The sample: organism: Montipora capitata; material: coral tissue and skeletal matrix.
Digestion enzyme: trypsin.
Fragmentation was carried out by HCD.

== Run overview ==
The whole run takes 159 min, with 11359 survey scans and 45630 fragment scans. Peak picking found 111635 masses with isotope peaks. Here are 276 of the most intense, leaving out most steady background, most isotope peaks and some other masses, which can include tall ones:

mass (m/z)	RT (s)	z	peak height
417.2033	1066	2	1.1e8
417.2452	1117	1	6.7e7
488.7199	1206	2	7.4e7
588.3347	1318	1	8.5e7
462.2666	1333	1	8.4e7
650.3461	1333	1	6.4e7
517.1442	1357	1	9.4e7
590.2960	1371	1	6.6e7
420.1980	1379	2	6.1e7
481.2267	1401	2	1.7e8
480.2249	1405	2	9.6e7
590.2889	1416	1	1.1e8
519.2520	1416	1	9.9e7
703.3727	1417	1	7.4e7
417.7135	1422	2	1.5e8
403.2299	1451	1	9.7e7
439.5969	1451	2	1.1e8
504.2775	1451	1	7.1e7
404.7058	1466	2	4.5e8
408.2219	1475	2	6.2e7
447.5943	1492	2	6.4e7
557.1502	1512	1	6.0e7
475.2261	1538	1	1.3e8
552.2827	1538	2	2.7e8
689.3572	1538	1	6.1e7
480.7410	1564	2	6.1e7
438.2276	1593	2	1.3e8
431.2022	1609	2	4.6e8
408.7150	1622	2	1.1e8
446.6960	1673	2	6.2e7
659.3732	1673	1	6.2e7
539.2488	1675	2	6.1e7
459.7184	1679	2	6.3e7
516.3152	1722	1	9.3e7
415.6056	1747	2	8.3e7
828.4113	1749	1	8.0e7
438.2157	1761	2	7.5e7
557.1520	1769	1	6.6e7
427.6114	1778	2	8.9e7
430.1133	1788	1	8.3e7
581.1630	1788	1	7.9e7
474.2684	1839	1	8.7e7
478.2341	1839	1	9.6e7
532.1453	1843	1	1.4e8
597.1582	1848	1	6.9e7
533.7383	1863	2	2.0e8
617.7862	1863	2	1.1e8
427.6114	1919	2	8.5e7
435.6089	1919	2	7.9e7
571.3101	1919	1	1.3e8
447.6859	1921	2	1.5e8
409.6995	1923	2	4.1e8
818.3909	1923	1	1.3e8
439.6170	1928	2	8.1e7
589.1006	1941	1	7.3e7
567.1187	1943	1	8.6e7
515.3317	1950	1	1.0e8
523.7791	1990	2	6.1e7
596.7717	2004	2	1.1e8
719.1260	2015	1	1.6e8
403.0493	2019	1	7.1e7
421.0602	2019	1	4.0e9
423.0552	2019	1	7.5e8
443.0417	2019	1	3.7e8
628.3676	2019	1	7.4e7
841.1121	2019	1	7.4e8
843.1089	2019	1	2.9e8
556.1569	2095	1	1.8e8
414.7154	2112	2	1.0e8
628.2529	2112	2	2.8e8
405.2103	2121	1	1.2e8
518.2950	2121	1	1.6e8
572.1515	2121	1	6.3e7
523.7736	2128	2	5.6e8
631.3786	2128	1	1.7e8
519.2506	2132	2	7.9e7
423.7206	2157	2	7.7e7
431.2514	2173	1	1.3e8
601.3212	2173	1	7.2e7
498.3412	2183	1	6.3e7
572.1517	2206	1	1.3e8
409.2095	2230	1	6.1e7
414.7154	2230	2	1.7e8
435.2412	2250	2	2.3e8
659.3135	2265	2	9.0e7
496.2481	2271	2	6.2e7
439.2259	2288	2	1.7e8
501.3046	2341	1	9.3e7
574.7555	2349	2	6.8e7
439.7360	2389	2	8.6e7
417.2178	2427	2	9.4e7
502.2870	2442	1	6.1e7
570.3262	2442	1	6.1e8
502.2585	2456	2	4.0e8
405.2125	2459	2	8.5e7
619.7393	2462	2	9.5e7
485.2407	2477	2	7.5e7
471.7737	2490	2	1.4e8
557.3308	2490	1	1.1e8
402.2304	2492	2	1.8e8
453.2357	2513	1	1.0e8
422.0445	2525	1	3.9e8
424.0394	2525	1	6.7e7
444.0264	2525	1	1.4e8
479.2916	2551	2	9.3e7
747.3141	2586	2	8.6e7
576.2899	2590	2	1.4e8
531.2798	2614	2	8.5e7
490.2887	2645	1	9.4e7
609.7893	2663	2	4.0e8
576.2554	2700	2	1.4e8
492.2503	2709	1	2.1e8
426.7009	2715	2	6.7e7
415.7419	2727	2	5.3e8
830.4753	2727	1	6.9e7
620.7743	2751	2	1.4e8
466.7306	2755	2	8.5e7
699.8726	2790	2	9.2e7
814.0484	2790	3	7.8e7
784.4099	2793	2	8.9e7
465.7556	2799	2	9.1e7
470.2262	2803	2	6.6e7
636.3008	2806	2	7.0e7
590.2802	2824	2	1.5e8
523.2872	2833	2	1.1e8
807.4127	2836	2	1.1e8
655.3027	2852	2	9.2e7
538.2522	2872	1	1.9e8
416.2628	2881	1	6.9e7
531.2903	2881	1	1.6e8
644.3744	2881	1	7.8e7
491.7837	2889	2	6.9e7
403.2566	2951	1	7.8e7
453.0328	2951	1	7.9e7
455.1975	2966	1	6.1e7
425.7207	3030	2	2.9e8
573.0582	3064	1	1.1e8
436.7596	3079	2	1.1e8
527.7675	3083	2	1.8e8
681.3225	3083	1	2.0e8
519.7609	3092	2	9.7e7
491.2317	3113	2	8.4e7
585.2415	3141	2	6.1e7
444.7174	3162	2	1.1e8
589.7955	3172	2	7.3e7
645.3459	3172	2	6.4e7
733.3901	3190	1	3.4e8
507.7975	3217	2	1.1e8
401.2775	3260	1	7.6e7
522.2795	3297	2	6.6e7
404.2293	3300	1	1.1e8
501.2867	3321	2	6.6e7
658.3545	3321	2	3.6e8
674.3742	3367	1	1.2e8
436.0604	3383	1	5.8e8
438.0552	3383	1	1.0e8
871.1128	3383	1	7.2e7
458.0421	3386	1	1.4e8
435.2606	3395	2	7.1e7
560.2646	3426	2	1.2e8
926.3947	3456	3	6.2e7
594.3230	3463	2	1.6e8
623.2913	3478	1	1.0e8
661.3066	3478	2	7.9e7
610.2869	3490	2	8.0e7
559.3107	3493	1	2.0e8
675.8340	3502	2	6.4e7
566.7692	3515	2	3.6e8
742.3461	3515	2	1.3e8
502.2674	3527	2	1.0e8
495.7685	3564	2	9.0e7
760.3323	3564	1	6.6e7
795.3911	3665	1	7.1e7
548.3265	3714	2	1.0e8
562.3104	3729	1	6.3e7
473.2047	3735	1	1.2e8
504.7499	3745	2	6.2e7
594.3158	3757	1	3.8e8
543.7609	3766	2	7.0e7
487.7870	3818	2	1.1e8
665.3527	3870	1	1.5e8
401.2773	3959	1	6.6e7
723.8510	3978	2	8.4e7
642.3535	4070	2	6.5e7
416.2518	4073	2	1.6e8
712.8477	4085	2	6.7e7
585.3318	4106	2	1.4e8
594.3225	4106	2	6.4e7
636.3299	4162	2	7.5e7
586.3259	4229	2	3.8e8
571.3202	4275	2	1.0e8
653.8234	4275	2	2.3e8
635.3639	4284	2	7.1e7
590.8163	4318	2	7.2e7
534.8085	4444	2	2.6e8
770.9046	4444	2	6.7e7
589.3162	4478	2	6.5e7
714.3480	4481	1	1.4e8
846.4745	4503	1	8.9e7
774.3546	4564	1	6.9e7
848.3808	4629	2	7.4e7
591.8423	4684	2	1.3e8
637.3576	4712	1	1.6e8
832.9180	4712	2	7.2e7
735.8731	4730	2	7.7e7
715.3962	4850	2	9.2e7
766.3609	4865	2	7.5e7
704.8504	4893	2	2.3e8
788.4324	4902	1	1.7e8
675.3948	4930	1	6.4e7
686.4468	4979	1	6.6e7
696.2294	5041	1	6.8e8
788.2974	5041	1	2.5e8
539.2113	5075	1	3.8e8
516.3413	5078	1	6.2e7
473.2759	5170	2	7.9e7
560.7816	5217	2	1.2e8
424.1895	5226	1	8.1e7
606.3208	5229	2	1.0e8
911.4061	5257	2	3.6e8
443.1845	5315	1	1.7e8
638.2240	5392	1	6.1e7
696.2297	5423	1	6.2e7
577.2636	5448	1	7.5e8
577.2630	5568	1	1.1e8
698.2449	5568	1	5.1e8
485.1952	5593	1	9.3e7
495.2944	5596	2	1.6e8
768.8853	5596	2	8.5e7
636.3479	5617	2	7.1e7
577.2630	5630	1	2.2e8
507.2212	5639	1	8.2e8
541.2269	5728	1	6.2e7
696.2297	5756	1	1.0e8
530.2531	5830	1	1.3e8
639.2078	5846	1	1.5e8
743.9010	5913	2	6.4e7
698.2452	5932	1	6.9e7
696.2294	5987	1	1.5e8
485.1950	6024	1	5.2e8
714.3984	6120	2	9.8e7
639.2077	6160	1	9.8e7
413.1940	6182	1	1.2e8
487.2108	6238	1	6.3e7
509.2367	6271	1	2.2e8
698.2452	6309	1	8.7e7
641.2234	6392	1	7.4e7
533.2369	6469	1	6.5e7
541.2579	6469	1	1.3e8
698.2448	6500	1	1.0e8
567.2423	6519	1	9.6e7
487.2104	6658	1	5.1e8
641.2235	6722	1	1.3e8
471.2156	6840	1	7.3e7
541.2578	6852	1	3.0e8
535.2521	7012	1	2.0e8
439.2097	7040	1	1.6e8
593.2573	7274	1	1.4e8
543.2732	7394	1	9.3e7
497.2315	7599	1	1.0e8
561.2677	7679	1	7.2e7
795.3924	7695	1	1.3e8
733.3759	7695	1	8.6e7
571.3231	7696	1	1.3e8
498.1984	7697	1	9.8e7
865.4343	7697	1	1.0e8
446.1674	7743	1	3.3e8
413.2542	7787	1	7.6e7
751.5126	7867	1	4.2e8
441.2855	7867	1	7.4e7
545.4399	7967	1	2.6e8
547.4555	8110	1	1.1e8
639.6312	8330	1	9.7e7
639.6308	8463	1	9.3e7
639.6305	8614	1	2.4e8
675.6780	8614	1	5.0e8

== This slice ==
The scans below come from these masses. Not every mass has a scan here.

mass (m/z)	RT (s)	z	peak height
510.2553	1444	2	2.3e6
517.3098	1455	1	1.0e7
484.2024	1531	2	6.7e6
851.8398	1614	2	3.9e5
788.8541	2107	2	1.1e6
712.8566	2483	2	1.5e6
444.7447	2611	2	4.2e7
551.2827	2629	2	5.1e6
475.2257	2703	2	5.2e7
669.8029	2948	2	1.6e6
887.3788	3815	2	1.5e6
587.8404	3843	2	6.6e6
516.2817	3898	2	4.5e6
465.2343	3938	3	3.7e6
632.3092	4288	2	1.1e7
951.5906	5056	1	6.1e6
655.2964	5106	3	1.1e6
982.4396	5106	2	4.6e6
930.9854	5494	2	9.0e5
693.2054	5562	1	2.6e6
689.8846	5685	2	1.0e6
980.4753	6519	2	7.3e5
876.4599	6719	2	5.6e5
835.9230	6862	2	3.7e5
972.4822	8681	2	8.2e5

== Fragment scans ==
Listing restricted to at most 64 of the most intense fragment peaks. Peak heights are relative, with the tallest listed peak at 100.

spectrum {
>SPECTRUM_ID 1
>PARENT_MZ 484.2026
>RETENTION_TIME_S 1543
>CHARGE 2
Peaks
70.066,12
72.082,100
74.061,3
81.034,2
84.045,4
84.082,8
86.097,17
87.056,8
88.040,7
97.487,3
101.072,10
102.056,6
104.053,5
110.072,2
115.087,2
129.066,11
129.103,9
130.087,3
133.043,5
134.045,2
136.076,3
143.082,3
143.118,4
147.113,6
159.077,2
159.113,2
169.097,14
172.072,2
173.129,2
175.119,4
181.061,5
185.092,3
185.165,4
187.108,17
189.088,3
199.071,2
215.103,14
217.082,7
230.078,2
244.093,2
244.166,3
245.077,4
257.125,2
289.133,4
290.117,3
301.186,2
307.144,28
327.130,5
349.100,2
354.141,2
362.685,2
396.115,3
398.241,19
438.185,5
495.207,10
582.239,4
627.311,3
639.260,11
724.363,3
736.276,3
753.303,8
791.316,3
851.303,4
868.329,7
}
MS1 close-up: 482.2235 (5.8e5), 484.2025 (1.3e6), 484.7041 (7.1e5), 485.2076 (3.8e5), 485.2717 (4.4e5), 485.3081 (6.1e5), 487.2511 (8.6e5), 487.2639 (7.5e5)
Assigned peaks: 147.113 [y1] | 307.144 [y2] | 438.185 [y3] | 495.207 [y4] | 582.239 [y5] | 639.260 [y6] | 753.303 [y7] | 868.329 [y8] | 215.103 [b2] | 129.103 [y1-H2O] | 130.087 [y1-NH3] | 289.133 [y2-H2O] | 290.117 [y2-NH3] | 736.276 [y7-NH3] | 851.303 [y8-NH3] | 187.108 [a2] | 172.072 [NG internal] | 230.078 [DN internal] | 349.100 [GMC[Carbamidomethyl] internal] | 72.082 [imm(V)] | 84.082 [imm(K-NH3)] | 87.056 [imm(N)] | 88.040 [imm(D)] | 104.053 [imm(M)] | 133.043 [imm(C(cam))]
What it could be:
1) VDNGSGMC[Carbamidomethyl]K, probability 0.99

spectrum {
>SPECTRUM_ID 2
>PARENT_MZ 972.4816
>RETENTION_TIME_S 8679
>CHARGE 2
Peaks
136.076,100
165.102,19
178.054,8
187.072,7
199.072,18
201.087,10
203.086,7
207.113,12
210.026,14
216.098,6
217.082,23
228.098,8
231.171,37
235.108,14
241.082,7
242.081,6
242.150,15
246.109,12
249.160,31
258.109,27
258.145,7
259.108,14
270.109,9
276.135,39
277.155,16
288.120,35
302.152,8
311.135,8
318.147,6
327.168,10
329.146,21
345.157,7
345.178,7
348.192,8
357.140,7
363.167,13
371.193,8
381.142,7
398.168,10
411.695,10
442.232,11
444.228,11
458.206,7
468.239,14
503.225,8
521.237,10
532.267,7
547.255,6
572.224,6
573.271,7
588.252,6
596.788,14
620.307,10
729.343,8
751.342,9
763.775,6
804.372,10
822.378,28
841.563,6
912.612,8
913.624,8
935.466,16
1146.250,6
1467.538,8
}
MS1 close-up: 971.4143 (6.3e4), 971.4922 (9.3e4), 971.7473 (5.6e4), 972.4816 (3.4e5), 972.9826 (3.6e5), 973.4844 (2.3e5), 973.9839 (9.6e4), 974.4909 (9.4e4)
Assigned peaks: 231.171 [y2] | 276.135 [b2] | 363.167 [b3] | 521.237 [b5] | 620.307 [b6] | 751.342 [b7] | 822.378 [b8] | 935.466 [b9] | 259.108 [b2-NH3] | 345.157 [b3-H2O] | 503.225 [b5-H2O] | 804.372 [b8-H2O] | 228.098 [SSA-H2O internal] | 246.109 [SSA internal] | 258.145 [SAV internal] | 270.109 [EAS-H2O internal] | 288.120 [EAS internal] | 302.152 [AVM internal] | 311.135 [QEA-H2O internal] | 329.146 [QEA internal] | 345.178 [SSAV internal] | 348.192 [AYL internal] | 371.193 [LQE internal] | 442.232 [ALQE internal] | 444.228 [MALQ internal] | 136.076 [imm(Y)]
What it could be:
1) FQSSAVMALQEASEAYLV, probability 0.90

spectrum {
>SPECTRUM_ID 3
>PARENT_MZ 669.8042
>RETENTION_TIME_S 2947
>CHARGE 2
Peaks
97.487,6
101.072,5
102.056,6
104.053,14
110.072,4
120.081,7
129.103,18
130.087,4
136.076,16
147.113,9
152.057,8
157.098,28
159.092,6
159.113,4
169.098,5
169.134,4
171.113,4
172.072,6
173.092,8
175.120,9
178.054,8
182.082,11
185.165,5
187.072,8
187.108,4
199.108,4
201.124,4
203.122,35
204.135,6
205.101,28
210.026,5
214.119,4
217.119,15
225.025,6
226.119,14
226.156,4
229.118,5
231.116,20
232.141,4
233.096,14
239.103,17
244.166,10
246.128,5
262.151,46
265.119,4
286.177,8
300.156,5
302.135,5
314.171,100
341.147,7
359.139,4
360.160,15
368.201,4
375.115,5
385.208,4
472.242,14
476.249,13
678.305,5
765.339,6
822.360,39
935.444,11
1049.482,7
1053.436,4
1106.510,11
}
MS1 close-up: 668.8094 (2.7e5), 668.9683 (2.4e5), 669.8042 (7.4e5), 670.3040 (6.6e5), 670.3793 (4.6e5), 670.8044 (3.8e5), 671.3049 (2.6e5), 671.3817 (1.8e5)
Assigned peaks: 175.120 [y1] | 262.151 [y2] | 476.249 [y4] | 678.305 [y6] | 765.339 [y7] | 822.360 [y8] | 935.444 [y9] | 1049.482 [y10] | 1106.510 [y11] | 233.096 [b2] | 205.101 [a2] | 302.135 [SDV internal] | 104.053 [imm(M)]
What it could be:
1) TMGNLGSSDVDSR, probability 0.99

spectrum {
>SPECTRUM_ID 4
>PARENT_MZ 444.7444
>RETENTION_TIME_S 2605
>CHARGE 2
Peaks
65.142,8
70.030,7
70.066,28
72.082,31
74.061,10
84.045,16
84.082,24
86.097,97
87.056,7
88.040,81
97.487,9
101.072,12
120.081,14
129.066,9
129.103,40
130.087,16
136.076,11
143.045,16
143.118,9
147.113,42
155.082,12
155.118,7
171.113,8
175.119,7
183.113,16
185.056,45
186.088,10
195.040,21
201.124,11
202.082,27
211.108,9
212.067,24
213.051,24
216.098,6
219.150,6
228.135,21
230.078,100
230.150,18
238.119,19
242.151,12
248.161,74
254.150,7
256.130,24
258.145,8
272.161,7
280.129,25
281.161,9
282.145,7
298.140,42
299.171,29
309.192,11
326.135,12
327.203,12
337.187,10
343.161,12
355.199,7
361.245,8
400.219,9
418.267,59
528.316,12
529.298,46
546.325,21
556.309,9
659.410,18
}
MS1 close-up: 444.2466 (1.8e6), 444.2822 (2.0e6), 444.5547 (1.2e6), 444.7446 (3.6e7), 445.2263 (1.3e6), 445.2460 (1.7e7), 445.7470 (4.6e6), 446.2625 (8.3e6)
Assigned peaks: 147.113 [y1] | 248.161 [y2] | 361.245 [y3] | 418.267 [y4] | 546.325 [y5] | 659.410 [y6] | 230.078 [b2] | 343.161 [b3] | 129.103 [y1-H2O] | 130.087 [y1-NH3] | 230.150 [y2-H2O] | 201.124 [y4-NH3++] | 528.316 [y5-H2O] | 529.298 [y5-NH3] | 212.067 [b2-H2O] | 213.051 [b2-NH3] | 326.135 [b3-NH3] | 88.040 [a1] | 202.082 [a2] | 143.118 [GI-CO internal] | 171.113 [GI internal] | 186.088 [QG internal] | 228.135 [NI internal] | 242.151 [IQ internal] | 254.150 [GIT-H2O internal] | 272.161 [GIT internal] | 299.171 [IQG internal] | 400.219 [QGIT internal] | 74.061 [imm(T)] | 84.045 [imm(Q-NH3)] | 84.082 [imm(K-NH3)] | 86.097 [imm(L/I)] | 87.056 [imm(N)] | 101.072 [imm(Q)]
What it could be:
1) DNIQGITK, probability 0.90

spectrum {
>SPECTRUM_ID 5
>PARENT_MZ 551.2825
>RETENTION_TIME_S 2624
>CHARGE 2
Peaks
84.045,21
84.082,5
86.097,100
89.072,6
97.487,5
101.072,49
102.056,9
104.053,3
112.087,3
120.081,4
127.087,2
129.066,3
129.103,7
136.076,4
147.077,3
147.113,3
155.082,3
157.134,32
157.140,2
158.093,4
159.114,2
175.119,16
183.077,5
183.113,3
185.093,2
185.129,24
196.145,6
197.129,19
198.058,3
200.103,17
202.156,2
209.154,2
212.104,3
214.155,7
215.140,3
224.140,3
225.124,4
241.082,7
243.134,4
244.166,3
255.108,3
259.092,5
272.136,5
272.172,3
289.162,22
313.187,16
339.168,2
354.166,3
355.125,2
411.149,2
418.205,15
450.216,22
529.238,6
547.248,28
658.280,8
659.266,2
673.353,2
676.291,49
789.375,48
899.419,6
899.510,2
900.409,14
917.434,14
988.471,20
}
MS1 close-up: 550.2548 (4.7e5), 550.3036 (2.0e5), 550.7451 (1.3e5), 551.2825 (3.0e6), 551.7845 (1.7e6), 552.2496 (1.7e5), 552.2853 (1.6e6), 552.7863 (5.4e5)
Assigned peaks: 175.119 [y1] | 289.162 [y2] | 418.205 [y3] | 547.248 [y4] | 676.291 [y5] | 789.375 [y6] | 917.434 [y7] | 988.471 [y8] | 185.129 [b2] | 313.187 [b3] | 158.093 [y1-NH3] | 272.136 [y2-NH3] | 529.238 [y4-H2O] | 658.280 [y5-H2O] | 659.266 [y5-NH3] | 899.419 [y7-H2O] | 900.409 [y7-NH3] | 450.216 [y7-H2O++] | 157.134 [a2] | 200.103 [AQ internal] | 215.140 [LE-CO internal] | 225.124 [LE-H2O internal] | 241.082 [EE-H2O internal] | 243.134 [LE internal] | 259.092 [EE internal] | 84.045 [imm(E-H2O)] | 86.097 [imm(L/I)] | 101.072 [imm(Q)] | 102.056 [imm(E)] | 112.087 [imm(R-NH3)]
What it could be:
1) IAQLEEENR, probability 0.99

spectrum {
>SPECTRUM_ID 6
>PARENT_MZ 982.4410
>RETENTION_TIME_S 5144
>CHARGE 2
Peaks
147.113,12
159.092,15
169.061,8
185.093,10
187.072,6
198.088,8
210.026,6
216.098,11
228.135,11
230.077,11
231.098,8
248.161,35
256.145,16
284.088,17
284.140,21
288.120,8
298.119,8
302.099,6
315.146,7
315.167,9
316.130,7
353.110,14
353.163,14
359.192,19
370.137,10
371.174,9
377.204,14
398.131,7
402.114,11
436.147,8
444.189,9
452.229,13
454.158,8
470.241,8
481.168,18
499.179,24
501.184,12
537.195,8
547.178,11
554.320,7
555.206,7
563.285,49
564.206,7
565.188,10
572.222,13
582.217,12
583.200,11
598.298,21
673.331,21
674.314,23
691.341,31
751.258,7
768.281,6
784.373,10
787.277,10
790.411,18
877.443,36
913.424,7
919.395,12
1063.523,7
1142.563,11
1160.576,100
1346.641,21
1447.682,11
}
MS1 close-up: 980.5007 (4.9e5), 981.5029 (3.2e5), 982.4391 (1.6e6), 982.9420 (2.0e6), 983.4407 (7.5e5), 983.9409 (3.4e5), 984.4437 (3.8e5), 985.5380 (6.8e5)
Assigned peaks: 147.113 [y1] | 248.161 [y2] | 377.204 [y3] | 563.285 [y4] | 691.341 [y5] | 790.411 [y6] | 877.443 [y7] | 1063.523 [y8] | 1160.576 [y9] | 1346.641 [y11] | 1447.682 [y12] | 187.072 [b2] | 302.099 [b3] | 359.192 [y3-H2O] | 673.331 [y5-H2O] | 674.314 [y5-NH3] | 1142.563 [y9-H2O] | 169.061 [b2-H2O] | 284.088 [b3-H2O] | 398.131 [b4-H2O] | 499.179 [b5-H2O] | 787.277 [b8-NH3] | 198.088 [NT-H2O internal] | 216.098 [NT internal] | 228.135 [VQ internal] | 230.077 [DN internal] | 231.098 [ET internal] | 256.145 [PW-CO internal] | 284.140 [PW internal] | 288.120 [TGE internal] | 298.119 [WE-H2O internal] | 315.146 [QW internal] | 315.167 [SVQ internal] | 316.130 [WE internal] | 353.163 [PWS-H2O internal] | 371.174 [PWS internal] | 444.189 [QWE internal] | 470.241 [PWSV internal] | 598.298 [PWSVQ internal] | 159.092 [imm(W)]
What it could be:
1) EGDNTTGEPWSVQWETK, probability 0.99

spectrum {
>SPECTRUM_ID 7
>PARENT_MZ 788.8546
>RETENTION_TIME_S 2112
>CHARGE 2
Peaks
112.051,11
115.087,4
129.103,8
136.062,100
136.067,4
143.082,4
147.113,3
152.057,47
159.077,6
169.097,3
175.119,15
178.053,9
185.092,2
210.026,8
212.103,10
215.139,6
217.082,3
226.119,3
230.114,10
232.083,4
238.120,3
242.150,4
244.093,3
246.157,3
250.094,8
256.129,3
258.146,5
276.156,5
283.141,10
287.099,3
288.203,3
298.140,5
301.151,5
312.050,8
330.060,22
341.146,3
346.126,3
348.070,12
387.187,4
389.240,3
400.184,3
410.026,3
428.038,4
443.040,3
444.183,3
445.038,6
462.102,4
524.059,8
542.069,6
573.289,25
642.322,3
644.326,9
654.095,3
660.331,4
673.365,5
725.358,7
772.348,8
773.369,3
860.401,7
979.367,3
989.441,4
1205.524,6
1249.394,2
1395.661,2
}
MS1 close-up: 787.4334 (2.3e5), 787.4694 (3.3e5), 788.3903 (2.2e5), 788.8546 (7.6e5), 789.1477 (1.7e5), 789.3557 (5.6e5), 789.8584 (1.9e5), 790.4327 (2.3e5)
Assigned peaks: 147.113 [y1] | 276.156 [y2] | 573.289 [y5] | 644.326 [y6] | 773.369 [y7] | 860.401 [y8] | 989.441 [y9] | 1205.524 [y11] | 143.082 [b2] | 230.114 [b3] | 301.151 [b4] | 129.103 [y1-H2O] | 258.146 [y2-H2O] | 387.187 [y3-H2O] | 212.103 [b3-H2O] | 283.141 [b4-H2O] | 115.087 [a2] | 298.140 [EAP internal] | 346.126 [SEE internal]
What it could be:
1) AASAASEESEAPAEEK, probability 0.99

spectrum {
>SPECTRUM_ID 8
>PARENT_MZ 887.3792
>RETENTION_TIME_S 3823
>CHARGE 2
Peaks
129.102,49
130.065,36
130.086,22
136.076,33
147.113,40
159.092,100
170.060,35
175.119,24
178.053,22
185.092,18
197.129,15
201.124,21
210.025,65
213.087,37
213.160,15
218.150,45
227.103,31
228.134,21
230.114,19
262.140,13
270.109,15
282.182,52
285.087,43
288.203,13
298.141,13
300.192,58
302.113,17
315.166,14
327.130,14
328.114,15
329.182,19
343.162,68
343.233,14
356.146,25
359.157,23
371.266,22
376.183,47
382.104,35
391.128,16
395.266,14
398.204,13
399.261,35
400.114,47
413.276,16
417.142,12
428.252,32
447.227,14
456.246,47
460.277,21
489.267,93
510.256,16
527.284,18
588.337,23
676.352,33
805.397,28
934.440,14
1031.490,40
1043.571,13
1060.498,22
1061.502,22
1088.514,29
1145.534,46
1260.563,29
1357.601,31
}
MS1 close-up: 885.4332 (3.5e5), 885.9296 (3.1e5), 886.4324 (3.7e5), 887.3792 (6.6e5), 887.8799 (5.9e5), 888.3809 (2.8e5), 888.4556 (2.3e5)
Assigned peaks: 147.113 [y1] | 218.150 [y2] | 460.277 [y4] | 676.352 [y6] | 805.397 [y7] | 934.440 [y8] | 1031.490 [y9] | 1088.514 [y10] | 1145.534 [y11] | 1260.563 [y12] | 302.113 [b2] | 417.142 [b3] | 129.102 [y1-H2O] | 130.086 [y1-NH3] | 201.124 [y2-NH3] | 329.182 [y3-H2O] | 270.109 [PDG internal] | 327.130 [PDGG internal] | 328.114 [DDP internal] | 356.146 [PEE internal] | 159.092 [imm(W)]
What it could be:
1) WDDPDGGPEESELEAK, probability 0.99

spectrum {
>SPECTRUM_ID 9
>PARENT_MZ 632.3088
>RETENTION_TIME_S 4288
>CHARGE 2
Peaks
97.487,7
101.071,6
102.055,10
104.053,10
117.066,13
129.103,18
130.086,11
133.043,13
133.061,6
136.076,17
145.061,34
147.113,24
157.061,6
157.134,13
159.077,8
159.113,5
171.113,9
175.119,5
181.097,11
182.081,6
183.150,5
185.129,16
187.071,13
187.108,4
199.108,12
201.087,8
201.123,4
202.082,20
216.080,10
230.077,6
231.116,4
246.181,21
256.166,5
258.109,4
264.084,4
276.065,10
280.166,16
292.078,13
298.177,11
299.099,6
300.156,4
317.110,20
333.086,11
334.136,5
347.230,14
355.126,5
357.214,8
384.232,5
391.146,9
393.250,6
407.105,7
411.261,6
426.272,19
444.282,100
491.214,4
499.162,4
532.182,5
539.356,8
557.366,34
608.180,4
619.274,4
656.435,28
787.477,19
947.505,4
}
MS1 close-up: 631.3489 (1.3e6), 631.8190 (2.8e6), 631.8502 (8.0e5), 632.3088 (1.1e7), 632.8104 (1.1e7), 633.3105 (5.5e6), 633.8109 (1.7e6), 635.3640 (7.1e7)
Assigned peaks: 147.113 [y1] | 246.181 [y2] | 347.230 [y3] | 444.282 [y4] | 557.366 [y5] | 656.435 [y6] | 608.180 [b6] | 129.103 [y1-H2O] | 130.086 [y1-NH3] | 426.272 [y4-H2O] | 539.356 [y5-H2O] | 101.071 [a2] | 230.077 [GGD internal] | 280.166 [PTV-H2O internal] | 298.177 [PTV internal] | 333.086 [GDC[Carbamidomethyl] internal] | 411.261 [VLPT internal] | 104.053 [imm(M)] | 133.043 [imm(C(cam))]
What it could be:
1) AGGDC[Carbamidomethyl]M[Oxidation]VLPTVK, probability 0.99

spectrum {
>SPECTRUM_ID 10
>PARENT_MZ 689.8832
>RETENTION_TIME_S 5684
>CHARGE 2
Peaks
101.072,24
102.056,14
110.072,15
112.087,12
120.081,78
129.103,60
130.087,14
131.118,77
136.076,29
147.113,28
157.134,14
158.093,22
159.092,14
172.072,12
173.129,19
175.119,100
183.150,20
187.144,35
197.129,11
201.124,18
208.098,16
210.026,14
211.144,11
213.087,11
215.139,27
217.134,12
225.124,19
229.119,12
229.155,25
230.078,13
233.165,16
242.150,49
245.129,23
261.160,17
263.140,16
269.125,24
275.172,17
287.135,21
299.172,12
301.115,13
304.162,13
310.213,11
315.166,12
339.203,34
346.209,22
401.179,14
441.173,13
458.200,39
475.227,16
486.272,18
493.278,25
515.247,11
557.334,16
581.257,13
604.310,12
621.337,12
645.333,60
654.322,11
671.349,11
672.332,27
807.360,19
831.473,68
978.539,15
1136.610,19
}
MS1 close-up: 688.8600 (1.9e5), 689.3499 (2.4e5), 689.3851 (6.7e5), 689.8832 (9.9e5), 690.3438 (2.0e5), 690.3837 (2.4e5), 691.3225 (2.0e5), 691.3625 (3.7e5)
Assigned peaks: 147.113 [y1] | 275.172 [y3] | 346.209 [y4] | 493.278 [y5] | 621.337 [y6] | 831.473 [y8] | 978.539 [y9] | 1136.610 [y11] | 242.150 [b2] | 299.172 [b3] | 129.103 [y1-H2O] | 130.087 [y1-NH3] | 201.124 [y2-NH3] | 604.310 [y6-NH3] | 225.124 [b2-NH3] | 269.125 [QGT-H2O internal] | 287.135 [QGT internal] | 339.203 [PLQ internal] | 486.272 [FPLQ internal] | 101.072 [imm(Q)] | 120.081 [imm(F)]
What it could be:
1) LQGTFPLQFAGAK selected as M+1, probability 0.99

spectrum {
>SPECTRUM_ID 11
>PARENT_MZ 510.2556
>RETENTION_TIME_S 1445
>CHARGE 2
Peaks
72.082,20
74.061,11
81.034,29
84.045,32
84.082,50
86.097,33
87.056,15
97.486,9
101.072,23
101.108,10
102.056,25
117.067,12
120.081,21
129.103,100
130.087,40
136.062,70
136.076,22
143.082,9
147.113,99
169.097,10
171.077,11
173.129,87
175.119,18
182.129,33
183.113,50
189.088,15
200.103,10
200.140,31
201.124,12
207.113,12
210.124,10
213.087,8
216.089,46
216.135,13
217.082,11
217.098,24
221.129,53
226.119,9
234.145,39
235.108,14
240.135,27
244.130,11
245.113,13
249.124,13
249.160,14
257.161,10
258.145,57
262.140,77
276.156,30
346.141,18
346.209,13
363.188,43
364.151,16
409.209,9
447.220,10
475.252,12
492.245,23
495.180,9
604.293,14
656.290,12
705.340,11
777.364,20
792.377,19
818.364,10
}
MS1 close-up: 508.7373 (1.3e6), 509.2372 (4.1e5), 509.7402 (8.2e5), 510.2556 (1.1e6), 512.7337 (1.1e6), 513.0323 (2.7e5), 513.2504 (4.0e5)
Assigned peaks: 147.113 [y1] | 346.209 [y3] | 475.252 [y4] | 604.293 [y5] | 705.340 [y6] | 792.377 [y7] | 129.103 [y1-H2O] | 130.087 [y1-NH3] | 257.161 [y2-H2O] | 258.145 [y2-NH3] | 210.124 [b2-H2O] | 656.290 [b6-H2O] | 101.072 [a1] | 200.140 [a2] | 72.082 [imm(V)] | 74.061 [imm(T)] | 84.045 [imm(E-H2O)] | 84.082 [imm(K-NH3)] | 101.108 [imm(K)] | 102.056 [imm(E)]
What it could be:
1) QVSTEEAQK, probability 0.98

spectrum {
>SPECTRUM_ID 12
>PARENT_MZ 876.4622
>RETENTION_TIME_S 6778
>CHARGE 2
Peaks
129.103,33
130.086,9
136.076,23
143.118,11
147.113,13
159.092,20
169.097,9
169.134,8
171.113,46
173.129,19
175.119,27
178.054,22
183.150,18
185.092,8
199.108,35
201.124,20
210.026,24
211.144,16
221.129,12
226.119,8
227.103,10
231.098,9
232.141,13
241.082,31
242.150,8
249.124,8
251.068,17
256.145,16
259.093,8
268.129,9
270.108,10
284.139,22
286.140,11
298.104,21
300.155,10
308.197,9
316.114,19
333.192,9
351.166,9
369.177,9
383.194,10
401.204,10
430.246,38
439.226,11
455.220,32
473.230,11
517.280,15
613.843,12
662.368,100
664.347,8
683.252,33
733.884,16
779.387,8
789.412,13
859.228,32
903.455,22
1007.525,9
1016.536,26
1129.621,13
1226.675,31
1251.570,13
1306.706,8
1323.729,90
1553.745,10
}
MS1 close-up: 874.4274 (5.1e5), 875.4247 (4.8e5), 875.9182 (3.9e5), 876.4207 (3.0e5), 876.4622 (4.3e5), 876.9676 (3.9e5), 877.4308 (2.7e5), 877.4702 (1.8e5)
Assigned peaks: 175.119 [y1] | 232.141 [y2] | 789.412 [y7] | 903.455 [y8] | 1016.536 [y9] | 1129.621 [y10] | 1226.675 [y11] | 613.843 [y11++] | 1323.729 [y12] | 662.368 [y12++] | 259.093 [b2] | 316.114 [b3] | 1306.706 [y12-NH3] | 241.082 [b2-H2O] | 298.104 [b3-H2O] | 231.098 [a2] | 268.129 [VEG-H2O internal] | 286.140 [VEG internal] | 300.155 [EGL internal] | 308.197 [LPP internal]
What it could be:
1) EEGLPPILNSLEVEGR, probability 0.99

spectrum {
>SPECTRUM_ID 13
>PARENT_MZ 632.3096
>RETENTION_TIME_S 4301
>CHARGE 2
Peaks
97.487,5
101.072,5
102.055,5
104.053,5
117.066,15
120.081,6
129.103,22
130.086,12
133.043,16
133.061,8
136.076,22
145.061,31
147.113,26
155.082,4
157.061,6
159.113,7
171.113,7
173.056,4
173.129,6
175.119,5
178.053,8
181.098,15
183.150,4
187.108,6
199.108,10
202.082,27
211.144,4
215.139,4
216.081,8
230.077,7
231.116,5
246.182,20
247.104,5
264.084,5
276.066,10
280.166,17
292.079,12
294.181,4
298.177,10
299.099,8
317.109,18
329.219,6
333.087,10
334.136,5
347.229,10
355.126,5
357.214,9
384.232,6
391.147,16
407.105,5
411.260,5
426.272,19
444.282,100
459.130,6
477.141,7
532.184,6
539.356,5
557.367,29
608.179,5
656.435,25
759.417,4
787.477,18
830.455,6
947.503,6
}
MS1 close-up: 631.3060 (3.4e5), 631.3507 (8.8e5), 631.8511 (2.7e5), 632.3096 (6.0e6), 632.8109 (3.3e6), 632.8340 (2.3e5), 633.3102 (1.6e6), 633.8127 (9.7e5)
Same precursor as scan 9 and at about the same time. The peaks in common include that scan's b6, y1, y2, y3, y4, y5 and y6.
Assigned peaks: 147.113 [y1] | 246.182 [y2] | 347.229 [y3] | 444.282 [y4] | 557.367 [y5] | 656.435 [y6] | 608.179 [b6] | 129.103 [y1-H2O] | 130.086 [y1-NH3] | 329.219 [y3-H2O] | 426.272 [y4-H2O] | 539.356 [y5-H2O] | 101.072 [a2] | 230.077 [GGD internal] | 280.166 [PTV-H2O internal] | 298.177 [PTV internal] | 333.087 [GDC[Carbamidomethyl] internal] | 411.260 [VLPT internal] | 104.053 [imm(M)] | 133.043 [imm(C(cam))]
What it could be:
1) AGGDC[Carbamidomethyl]M[Oxidation]VLPTVK, probability 0.99

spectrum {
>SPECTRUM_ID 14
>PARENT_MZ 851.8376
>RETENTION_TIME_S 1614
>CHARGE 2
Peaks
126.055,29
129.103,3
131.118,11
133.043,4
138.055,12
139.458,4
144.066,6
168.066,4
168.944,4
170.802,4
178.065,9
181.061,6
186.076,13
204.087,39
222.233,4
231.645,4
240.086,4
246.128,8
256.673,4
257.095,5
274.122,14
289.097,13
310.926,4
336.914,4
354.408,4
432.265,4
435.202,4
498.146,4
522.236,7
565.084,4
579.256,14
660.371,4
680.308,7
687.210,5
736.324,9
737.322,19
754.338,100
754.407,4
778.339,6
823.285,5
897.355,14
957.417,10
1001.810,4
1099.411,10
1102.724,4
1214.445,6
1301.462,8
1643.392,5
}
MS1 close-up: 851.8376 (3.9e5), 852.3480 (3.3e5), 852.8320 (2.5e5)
Assigned peaks: 435.202 [y3] | 522.236 [y4] | 579.256 [y5] | 680.308 [y6] | 737.322 [y7] | 897.355 [y8] | 1099.411 [y10] | 1214.445 [y11] | 1301.462 [y12] | 274.122 [b2] | 129.103 [y1-H2O] | 246.128 [a2] | 133.043 [imm(C(cam))]
What it could be:
1) IC[Carbamidomethyl]QSDSDC[Carbamidomethyl]GTGSC[Carbamidomethyl]QK, probability 0.90

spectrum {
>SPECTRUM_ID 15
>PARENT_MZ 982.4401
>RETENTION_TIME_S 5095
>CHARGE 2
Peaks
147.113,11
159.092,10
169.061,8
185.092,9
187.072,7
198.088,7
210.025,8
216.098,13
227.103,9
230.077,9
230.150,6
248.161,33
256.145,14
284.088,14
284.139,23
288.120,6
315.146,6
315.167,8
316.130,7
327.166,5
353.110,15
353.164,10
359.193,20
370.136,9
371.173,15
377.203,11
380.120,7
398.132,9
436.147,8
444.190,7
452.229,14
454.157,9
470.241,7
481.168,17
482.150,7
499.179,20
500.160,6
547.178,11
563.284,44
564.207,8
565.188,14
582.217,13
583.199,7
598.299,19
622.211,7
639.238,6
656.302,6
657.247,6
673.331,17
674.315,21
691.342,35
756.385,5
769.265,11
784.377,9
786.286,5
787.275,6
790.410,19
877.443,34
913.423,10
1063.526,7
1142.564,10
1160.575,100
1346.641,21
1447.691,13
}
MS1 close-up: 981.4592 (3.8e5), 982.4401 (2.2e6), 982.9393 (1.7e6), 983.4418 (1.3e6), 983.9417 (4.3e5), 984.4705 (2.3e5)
The same precursor as scan 6. Recurring here: scan 6's y4, y5, y6, y7, y8, y9, y11 and y12.
Assigned peaks: 147.113 [y1] | 248.161 [y2] | 377.203 [y3] | 563.284 [y4] | 691.342 [y5] | 790.410 [y6] | 877.443 [y7] | 1063.526 [y8] | 1160.575 [y9] | 1346.641 [y11] | 1447.691 [y12] | 187.072 [b2] | 230.150 [y2-H2O] | 359.193 [y3-H2O] | 673.331 [y5-H2O] | 674.315 [y5-NH3] | 1142.564 [y9-H2O] | 169.061 [b2-H2O] | 284.088 [b3-H2O] | 398.132 [b4-H2O] | 499.179 [b5-H2O] | 500.160 [b5-NH3] | 657.247 [b7-H2O] | 786.286 [b8-H2O] | 787.275 [b8-NH3] | 198.088 [NT-H2O internal] | 216.098 [NT internal] | 227.103 [EP internal] | 230.077 [DN internal] | 256.145 [PW-CO internal] | 284.139 [PW internal] | 288.120 [TGE internal] | 315.146 [QW internal] | 315.167 [SVQ internal] | 316.130 [WE internal] | 353.164 [PWS-H2O internal] | 371.173 [PWS internal] | 444.190 [QWE internal] | 470.241 [PWSV internal] | 598.299 [PWSVQ internal] | 784.377 [PWSVQW internal] | 159.092 [imm(W)]
What it could be:
1) EGDNTTGEPWSVQWETK, probability 0.99

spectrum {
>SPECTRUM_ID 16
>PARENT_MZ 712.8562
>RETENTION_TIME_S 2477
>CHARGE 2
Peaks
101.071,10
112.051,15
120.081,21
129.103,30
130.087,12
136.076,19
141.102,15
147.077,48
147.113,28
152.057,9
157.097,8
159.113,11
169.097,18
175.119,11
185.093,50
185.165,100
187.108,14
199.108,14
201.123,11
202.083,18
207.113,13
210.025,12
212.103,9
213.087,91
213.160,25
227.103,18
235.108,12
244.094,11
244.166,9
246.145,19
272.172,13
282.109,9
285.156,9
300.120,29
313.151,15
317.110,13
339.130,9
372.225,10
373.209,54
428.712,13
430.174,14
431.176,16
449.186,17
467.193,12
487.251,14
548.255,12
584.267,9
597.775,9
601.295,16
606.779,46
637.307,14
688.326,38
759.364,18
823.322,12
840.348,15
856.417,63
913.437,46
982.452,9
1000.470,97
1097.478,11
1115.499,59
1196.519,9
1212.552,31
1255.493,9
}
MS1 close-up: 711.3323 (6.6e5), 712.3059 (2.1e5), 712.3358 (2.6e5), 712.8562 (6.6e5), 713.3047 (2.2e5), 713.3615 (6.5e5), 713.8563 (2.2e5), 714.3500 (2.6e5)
Assigned peaks: 147.113 [y1] | 373.209 [y3] | 487.251 [y4] | 601.295 [y5] | 688.326 [y6] | 759.364 [y7] | 856.417 [y8] | 428.712 [y8++] | 913.437 [y9] | 1000.470 [y10] | 1115.499 [y11] | 1212.552 [y12] | 606.779 [y12++] | 213.160 [b2] | 129.103 [y1-H2O] | 130.087 [y1-NH3] | 584.267 [y5-NH3] | 982.452 [y10-H2O] | 1097.478 [y11-H2O] | 597.775 [y12-H2O++] | 185.165 [a2] | 141.102 [PA-CO internal] | 169.097 [PA internal] | 185.093 [PD-CO internal] | 199.108 [PE-CO internal] | 202.083 [SN internal] | 212.103 [NP internal] | 213.087 [PD internal] | 227.103 [PE internal] | 282.109 [PDS-H2O internal] | 300.120 [PDS internal] | 313.151 [SGPA internal]
What it could be:
1) VIPDSGPASNNPEK, probability 0.99

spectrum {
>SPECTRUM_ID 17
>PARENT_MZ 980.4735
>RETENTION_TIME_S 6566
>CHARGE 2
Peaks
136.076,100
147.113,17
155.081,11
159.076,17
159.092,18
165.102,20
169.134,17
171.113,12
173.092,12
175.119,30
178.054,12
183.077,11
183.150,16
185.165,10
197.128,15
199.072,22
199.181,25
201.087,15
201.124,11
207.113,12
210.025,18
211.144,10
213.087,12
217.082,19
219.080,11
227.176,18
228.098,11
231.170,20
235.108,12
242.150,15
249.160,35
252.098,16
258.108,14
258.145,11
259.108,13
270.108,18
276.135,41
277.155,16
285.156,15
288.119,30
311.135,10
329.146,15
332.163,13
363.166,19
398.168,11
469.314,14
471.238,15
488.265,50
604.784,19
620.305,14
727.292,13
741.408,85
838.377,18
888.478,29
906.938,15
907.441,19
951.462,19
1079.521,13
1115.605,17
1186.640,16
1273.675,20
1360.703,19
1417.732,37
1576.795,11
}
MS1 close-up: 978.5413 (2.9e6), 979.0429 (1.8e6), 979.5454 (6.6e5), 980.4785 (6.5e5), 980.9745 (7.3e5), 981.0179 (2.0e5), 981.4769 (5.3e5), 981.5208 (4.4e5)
Against scan 2, the neutral mass is about 15.98 Da heavier. Recurring here: that scan's b2, b3, b6 and y2. Moved by the same mass: that scan's b8 to 838.377, b9 to 951.462.
Assigned peaks: 231.170 [y2] | 276.135 [b2] | 363.166 [b3] | 620.305 [b6] | 838.377 [b8] | 951.462 [b9] | 1079.521 [b10] | 259.108 [b2-NH3] | 258.145 [SAV internal] | 270.108 [EAS-H2O internal] | 288.119 [EAS internal] | 311.135 [QEA-H2O internal] | 329.146 [QEA internal] | 332.163 [M[Oxidation]AL internal] | 136.076 [imm(Y)]
What it could be:
1) FQSSAVM[Oxidation]ALQEASEAYLV, probability 0.90

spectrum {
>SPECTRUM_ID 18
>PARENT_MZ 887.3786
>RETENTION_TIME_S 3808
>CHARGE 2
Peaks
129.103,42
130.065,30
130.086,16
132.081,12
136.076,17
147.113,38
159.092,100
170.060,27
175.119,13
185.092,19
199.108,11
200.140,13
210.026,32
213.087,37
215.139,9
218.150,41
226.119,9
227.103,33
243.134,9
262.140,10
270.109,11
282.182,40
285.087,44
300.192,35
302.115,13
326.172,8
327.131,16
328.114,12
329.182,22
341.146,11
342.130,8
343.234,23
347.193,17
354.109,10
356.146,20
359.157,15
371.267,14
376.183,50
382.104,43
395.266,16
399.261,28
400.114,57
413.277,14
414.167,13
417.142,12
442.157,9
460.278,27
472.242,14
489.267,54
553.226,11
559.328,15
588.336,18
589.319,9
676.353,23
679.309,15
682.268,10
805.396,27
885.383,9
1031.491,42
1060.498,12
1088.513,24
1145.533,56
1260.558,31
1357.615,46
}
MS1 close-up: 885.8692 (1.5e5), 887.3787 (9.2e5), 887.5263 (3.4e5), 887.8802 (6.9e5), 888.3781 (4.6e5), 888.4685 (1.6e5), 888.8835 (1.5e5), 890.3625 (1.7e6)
Same precursor as scan 8 and at about the same time. Shared peaks include scan 8's y2, y4, y6, y7, y9, y10, y11 and y12.
Assigned peaks: 147.113 [y1] | 218.150 [y2] | 347.193 [y3] | 460.278 [y4] | 589.319 [y5] | 676.353 [y6] | 805.396 [y7] | 1031.491 [y9] | 1088.513 [y10] | 1145.533 [y11] | 1260.558 [y12] | 1357.615 [y13] | 679.309 [y13++] | 302.115 [b2] | 417.142 [b3] | 129.103 [y1-H2O] | 130.086 [y1-NH3] | 200.140 [y2-H2O] | 329.182 [y3-H2O] | 270.109 [PDG internal] | 327.131 [PDGG internal] | 328.114 [DDP internal] | 341.146 [GGPE internal] | 356.146 [PEE internal] | 553.226 [PDGGPE internal] | 159.092 [imm(W)]
What it could be:
1) WDDPDGGPEESELEAK, probability 0.99

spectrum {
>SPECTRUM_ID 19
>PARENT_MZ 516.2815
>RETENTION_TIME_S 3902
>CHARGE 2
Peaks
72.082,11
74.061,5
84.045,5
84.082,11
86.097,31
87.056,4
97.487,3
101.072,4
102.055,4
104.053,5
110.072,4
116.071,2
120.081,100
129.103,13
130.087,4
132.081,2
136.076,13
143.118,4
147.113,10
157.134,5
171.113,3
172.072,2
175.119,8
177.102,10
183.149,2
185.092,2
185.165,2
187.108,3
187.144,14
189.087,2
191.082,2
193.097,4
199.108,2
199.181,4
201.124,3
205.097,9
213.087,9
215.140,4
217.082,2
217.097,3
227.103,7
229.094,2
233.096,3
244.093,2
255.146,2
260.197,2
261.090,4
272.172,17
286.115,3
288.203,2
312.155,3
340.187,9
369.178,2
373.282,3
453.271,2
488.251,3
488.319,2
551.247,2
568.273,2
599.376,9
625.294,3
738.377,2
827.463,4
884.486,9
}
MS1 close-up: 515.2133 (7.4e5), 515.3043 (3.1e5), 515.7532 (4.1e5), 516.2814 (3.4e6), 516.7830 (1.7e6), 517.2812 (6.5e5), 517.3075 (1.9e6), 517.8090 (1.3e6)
Assigned peaks: 147.113 [y1] | 260.197 [y2] | 373.282 [y3] | 599.376 [y5] | 827.463 [y8] | 884.486 [y9] | 205.097 [b2] | 129.103 [y1-H2O] | 130.087 [y1-NH3] | 177.102 [a2] | 172.072 [GN internal] | 199.108 [PE-CO internal] | 227.103 [PE internal] | 229.094 [GGN internal] | 286.115 [GGGN internal] | 340.187 [PEL internal] | 453.271 [PELL internal] | 84.045 [imm(E-H2O)] | 84.082 [imm(K-NH3)] | 86.097 [imm(L/I)] | 87.056 [imm(N)] | 102.055 [imm(E)] | 120.081 [imm(F)]
What it could be:
1) FGGGNPELLK, probability 0.99

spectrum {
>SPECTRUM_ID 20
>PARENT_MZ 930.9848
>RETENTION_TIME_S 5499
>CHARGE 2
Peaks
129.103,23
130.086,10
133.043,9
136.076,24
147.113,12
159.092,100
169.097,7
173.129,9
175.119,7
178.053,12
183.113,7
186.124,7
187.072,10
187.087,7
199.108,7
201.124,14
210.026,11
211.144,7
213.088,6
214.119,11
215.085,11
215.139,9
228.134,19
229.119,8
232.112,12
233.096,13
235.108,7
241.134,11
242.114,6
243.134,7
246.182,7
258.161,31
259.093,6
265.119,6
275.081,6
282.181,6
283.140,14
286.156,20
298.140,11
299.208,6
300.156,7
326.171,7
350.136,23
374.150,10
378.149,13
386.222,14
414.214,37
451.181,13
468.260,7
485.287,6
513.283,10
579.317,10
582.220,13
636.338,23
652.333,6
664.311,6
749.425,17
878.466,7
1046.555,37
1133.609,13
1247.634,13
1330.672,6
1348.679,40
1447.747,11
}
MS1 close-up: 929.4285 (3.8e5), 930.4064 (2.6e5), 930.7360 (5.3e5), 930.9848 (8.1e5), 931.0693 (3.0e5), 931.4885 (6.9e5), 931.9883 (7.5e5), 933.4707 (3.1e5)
Assigned peaks: 147.113 [y1] | 246.182 [y2] | 579.317 [y5] | 636.338 [y6] | 749.425 [y7] | 878.466 [y8] | 1046.555 [y10] | 1247.634 [y12] | 1348.679 [y13] | 1447.747 [y14] | 228.134 [b3] | 414.214 [b4] | 513.283 [b5] | 129.103 [y1-H2O] | 130.086 [y1-NH3] | 1330.672 [y13-H2O] | 386.222 [a4] | 485.287 [a5] | 169.097 [PA internal] | 173.129 [VT-CO internal] | 183.113 [VT-H2O internal] | 201.124 [VT internal] | 215.085 [TM-H2O internal] | 215.139 [EL-CO internal] | 233.096 [TM internal] | 243.134 [EL internal] | 258.161 [VW-CO internal] | 286.156 [VW internal] | 298.140 [PAE internal] | 300.156 [ELG internal] | 159.092 [imm(W)]
What it could be:
1) AGVWVTNSPAELGTTMVK, probability 0.99

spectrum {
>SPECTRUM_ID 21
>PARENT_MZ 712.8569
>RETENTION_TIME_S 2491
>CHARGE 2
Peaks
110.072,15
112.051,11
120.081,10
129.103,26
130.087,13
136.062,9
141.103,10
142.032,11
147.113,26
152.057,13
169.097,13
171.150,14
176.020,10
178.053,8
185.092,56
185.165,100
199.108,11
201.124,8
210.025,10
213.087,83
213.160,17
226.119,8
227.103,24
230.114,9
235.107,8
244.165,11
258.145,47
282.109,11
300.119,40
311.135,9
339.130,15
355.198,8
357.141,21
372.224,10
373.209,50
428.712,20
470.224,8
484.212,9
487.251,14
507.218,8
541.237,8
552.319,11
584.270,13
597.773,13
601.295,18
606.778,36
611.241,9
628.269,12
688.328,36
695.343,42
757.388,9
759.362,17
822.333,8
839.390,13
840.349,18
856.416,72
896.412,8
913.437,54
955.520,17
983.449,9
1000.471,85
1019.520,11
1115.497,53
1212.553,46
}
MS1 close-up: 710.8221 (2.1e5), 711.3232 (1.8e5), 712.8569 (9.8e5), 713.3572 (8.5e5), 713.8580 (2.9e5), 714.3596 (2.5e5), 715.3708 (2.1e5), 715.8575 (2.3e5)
The same precursor as scan 16 and at about the same time. Recurring here: scan 16's y7, y8, y8++, y9, y10, y11, y12 and y12++.
Assigned peaks: 147.113 [y1] | 373.209 [y3] | 487.251 [y4] | 601.295 [y5] | 688.328 [y6] | 759.362 [y7] | 856.416 [y8] | 428.712 [y8++] | 913.437 [y9] | 1000.471 [y10] | 1115.497 [y11] | 1212.553 [y12] | 606.778 [y12++] | 213.160 [b2] | 129.103 [y1-H2O] | 130.087 [y1-NH3] | 258.145 [y2-H2O] | 355.198 [y3-H2O] | 470.224 [y4-NH3] | 584.270 [y5-NH3] | 839.390 [y8-NH3] | 896.412 [y9-NH3] | 983.449 [y10-NH3] | 597.773 [y12-H2O++] | 185.165 [a2] | 141.103 [PA-CO internal] | 169.097 [PA internal] | 185.092 [PD-CO internal] | 199.108 [PE-CO internal] | 213.087 [PD internal] | 226.119 [GPA internal] | 227.103 [PE internal] | 282.109 [PDS-H2O internal] | 300.119 [PDS internal] | 357.141 [PDSG internal] | 484.212 [PASNN internal]
What it could be:
1) VIPDSGPASNNPEK, probability 0.99

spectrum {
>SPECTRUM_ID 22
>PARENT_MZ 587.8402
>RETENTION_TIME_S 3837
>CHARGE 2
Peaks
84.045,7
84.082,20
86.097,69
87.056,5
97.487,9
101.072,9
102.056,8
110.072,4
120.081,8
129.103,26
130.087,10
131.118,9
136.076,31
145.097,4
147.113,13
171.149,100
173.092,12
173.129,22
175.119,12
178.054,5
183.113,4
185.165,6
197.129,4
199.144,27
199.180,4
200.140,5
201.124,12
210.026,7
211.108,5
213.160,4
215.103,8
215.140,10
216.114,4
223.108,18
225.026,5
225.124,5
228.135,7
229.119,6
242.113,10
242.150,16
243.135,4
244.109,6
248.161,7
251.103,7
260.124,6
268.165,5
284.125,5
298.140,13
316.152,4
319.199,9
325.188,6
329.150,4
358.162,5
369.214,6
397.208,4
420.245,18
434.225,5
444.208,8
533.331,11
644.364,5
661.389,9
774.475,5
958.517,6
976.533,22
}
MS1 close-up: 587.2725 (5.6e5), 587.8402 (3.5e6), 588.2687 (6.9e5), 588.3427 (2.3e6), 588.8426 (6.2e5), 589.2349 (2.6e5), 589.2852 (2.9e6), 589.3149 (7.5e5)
Assigned peaks: 147.113 [y1] | 248.161 [y2] | 319.199 [y3] | 420.245 [y4] | 533.331 [y5] | 661.389 [y6] | 774.475 [y7] | 976.533 [y9] | 199.144 [b2] | 129.103 [y1-H2O] | 130.087 [y1-NH3] | 644.364 [y6-NH3] | 958.517 [y9-H2O] | 171.149 [a2] | 145.097 [TA-CO internal] | 173.092 [TA internal] | 173.129 [SL-CO internal] | 183.113 [SL-H2O internal] | 197.129 [LT-H2O internal] | 201.124 [SL internal] | 215.103 [VD internal] | 215.140 [LT internal] | 242.150 [LQ internal] | 298.140 [DSL-H2O internal] | 316.152 [DSL internal] | 444.208 [DSLQ internal] | 84.045 [imm(Q-NH3)] | 84.082 [imm(K-NH3)] | 86.097 [imm(L/I)] | 101.072 [imm(Q)]
What it could be:
1) VVDSLQLTATK, probability 0.99

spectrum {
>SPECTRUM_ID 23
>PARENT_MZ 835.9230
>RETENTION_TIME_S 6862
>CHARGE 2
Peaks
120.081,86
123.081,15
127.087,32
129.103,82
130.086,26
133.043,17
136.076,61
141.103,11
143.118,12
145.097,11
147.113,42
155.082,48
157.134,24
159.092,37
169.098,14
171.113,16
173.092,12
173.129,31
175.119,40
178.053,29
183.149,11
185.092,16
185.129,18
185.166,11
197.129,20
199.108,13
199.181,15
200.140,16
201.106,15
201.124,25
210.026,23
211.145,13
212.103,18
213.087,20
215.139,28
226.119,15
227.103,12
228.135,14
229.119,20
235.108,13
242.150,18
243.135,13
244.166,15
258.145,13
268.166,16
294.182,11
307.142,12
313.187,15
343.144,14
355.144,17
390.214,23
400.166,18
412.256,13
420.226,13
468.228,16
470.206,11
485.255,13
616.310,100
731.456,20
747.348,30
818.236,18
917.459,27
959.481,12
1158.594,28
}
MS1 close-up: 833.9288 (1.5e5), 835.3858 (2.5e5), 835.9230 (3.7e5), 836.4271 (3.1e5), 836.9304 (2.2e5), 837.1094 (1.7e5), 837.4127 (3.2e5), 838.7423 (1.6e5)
Assigned peaks: 147.113 [y1] | 390.214 [y3] | 616.310 [y5] | 747.348 [y6] | 917.459 [y8] | 1158.594 [y11] | 155.082 [b2] | 400.166 [b4] | 129.103 [y1-H2O] | 130.086 [y1-NH3] | 127.087 [a2] | 242.150 [IGA internal] | 313.187 [GAIA internal] | 343.144 [PMN internal] | 470.206 [PEGW internal] | 159.092 [imm(W)]
What it could be:
1) GPMNIGAIAVMPEGWK, probability 0.99

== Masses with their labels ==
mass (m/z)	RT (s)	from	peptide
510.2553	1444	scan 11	QVSTEEAQK
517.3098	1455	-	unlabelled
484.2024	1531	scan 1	VDNGSGMC[Carbamidomethyl]K
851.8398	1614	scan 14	IC[Carbamidomethyl]QSDSDC[Carbamidomethyl]GTGSC[Carbamidomethyl]QK
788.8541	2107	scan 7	AASAASEESEAPAEEK
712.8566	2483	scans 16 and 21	VIPDSGPASNNPEK
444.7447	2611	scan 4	DNIQGITK
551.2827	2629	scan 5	IAQLEEENR
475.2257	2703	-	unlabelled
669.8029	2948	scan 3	TMGNLGSSDVDSR
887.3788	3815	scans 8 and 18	WDDPDGGPEESELEAK
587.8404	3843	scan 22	VVDSLQLTATK
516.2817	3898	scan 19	FGGGNPELLK
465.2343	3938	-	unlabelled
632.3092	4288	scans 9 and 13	AGGDC[Carbamidomethyl]M[Oxidation]VLPTVK
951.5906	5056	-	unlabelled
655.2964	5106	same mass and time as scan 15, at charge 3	EGDNTTGEPWSVQWETK
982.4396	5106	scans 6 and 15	EGDNTTGEPWSVQWETK
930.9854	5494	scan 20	AGVWVTNSPAELGTTMVK
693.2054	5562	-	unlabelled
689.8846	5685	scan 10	LQGTFPLQFAGAK selected as M+1
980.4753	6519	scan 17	FQSSAVM[Oxidation]ALQEASEAYLV
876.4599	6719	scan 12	EEGLPPILNSLEVEGR
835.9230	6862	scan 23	GPMNIGAIAVMPEGWK
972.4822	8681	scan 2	FQSSAVMALQEASEAYLV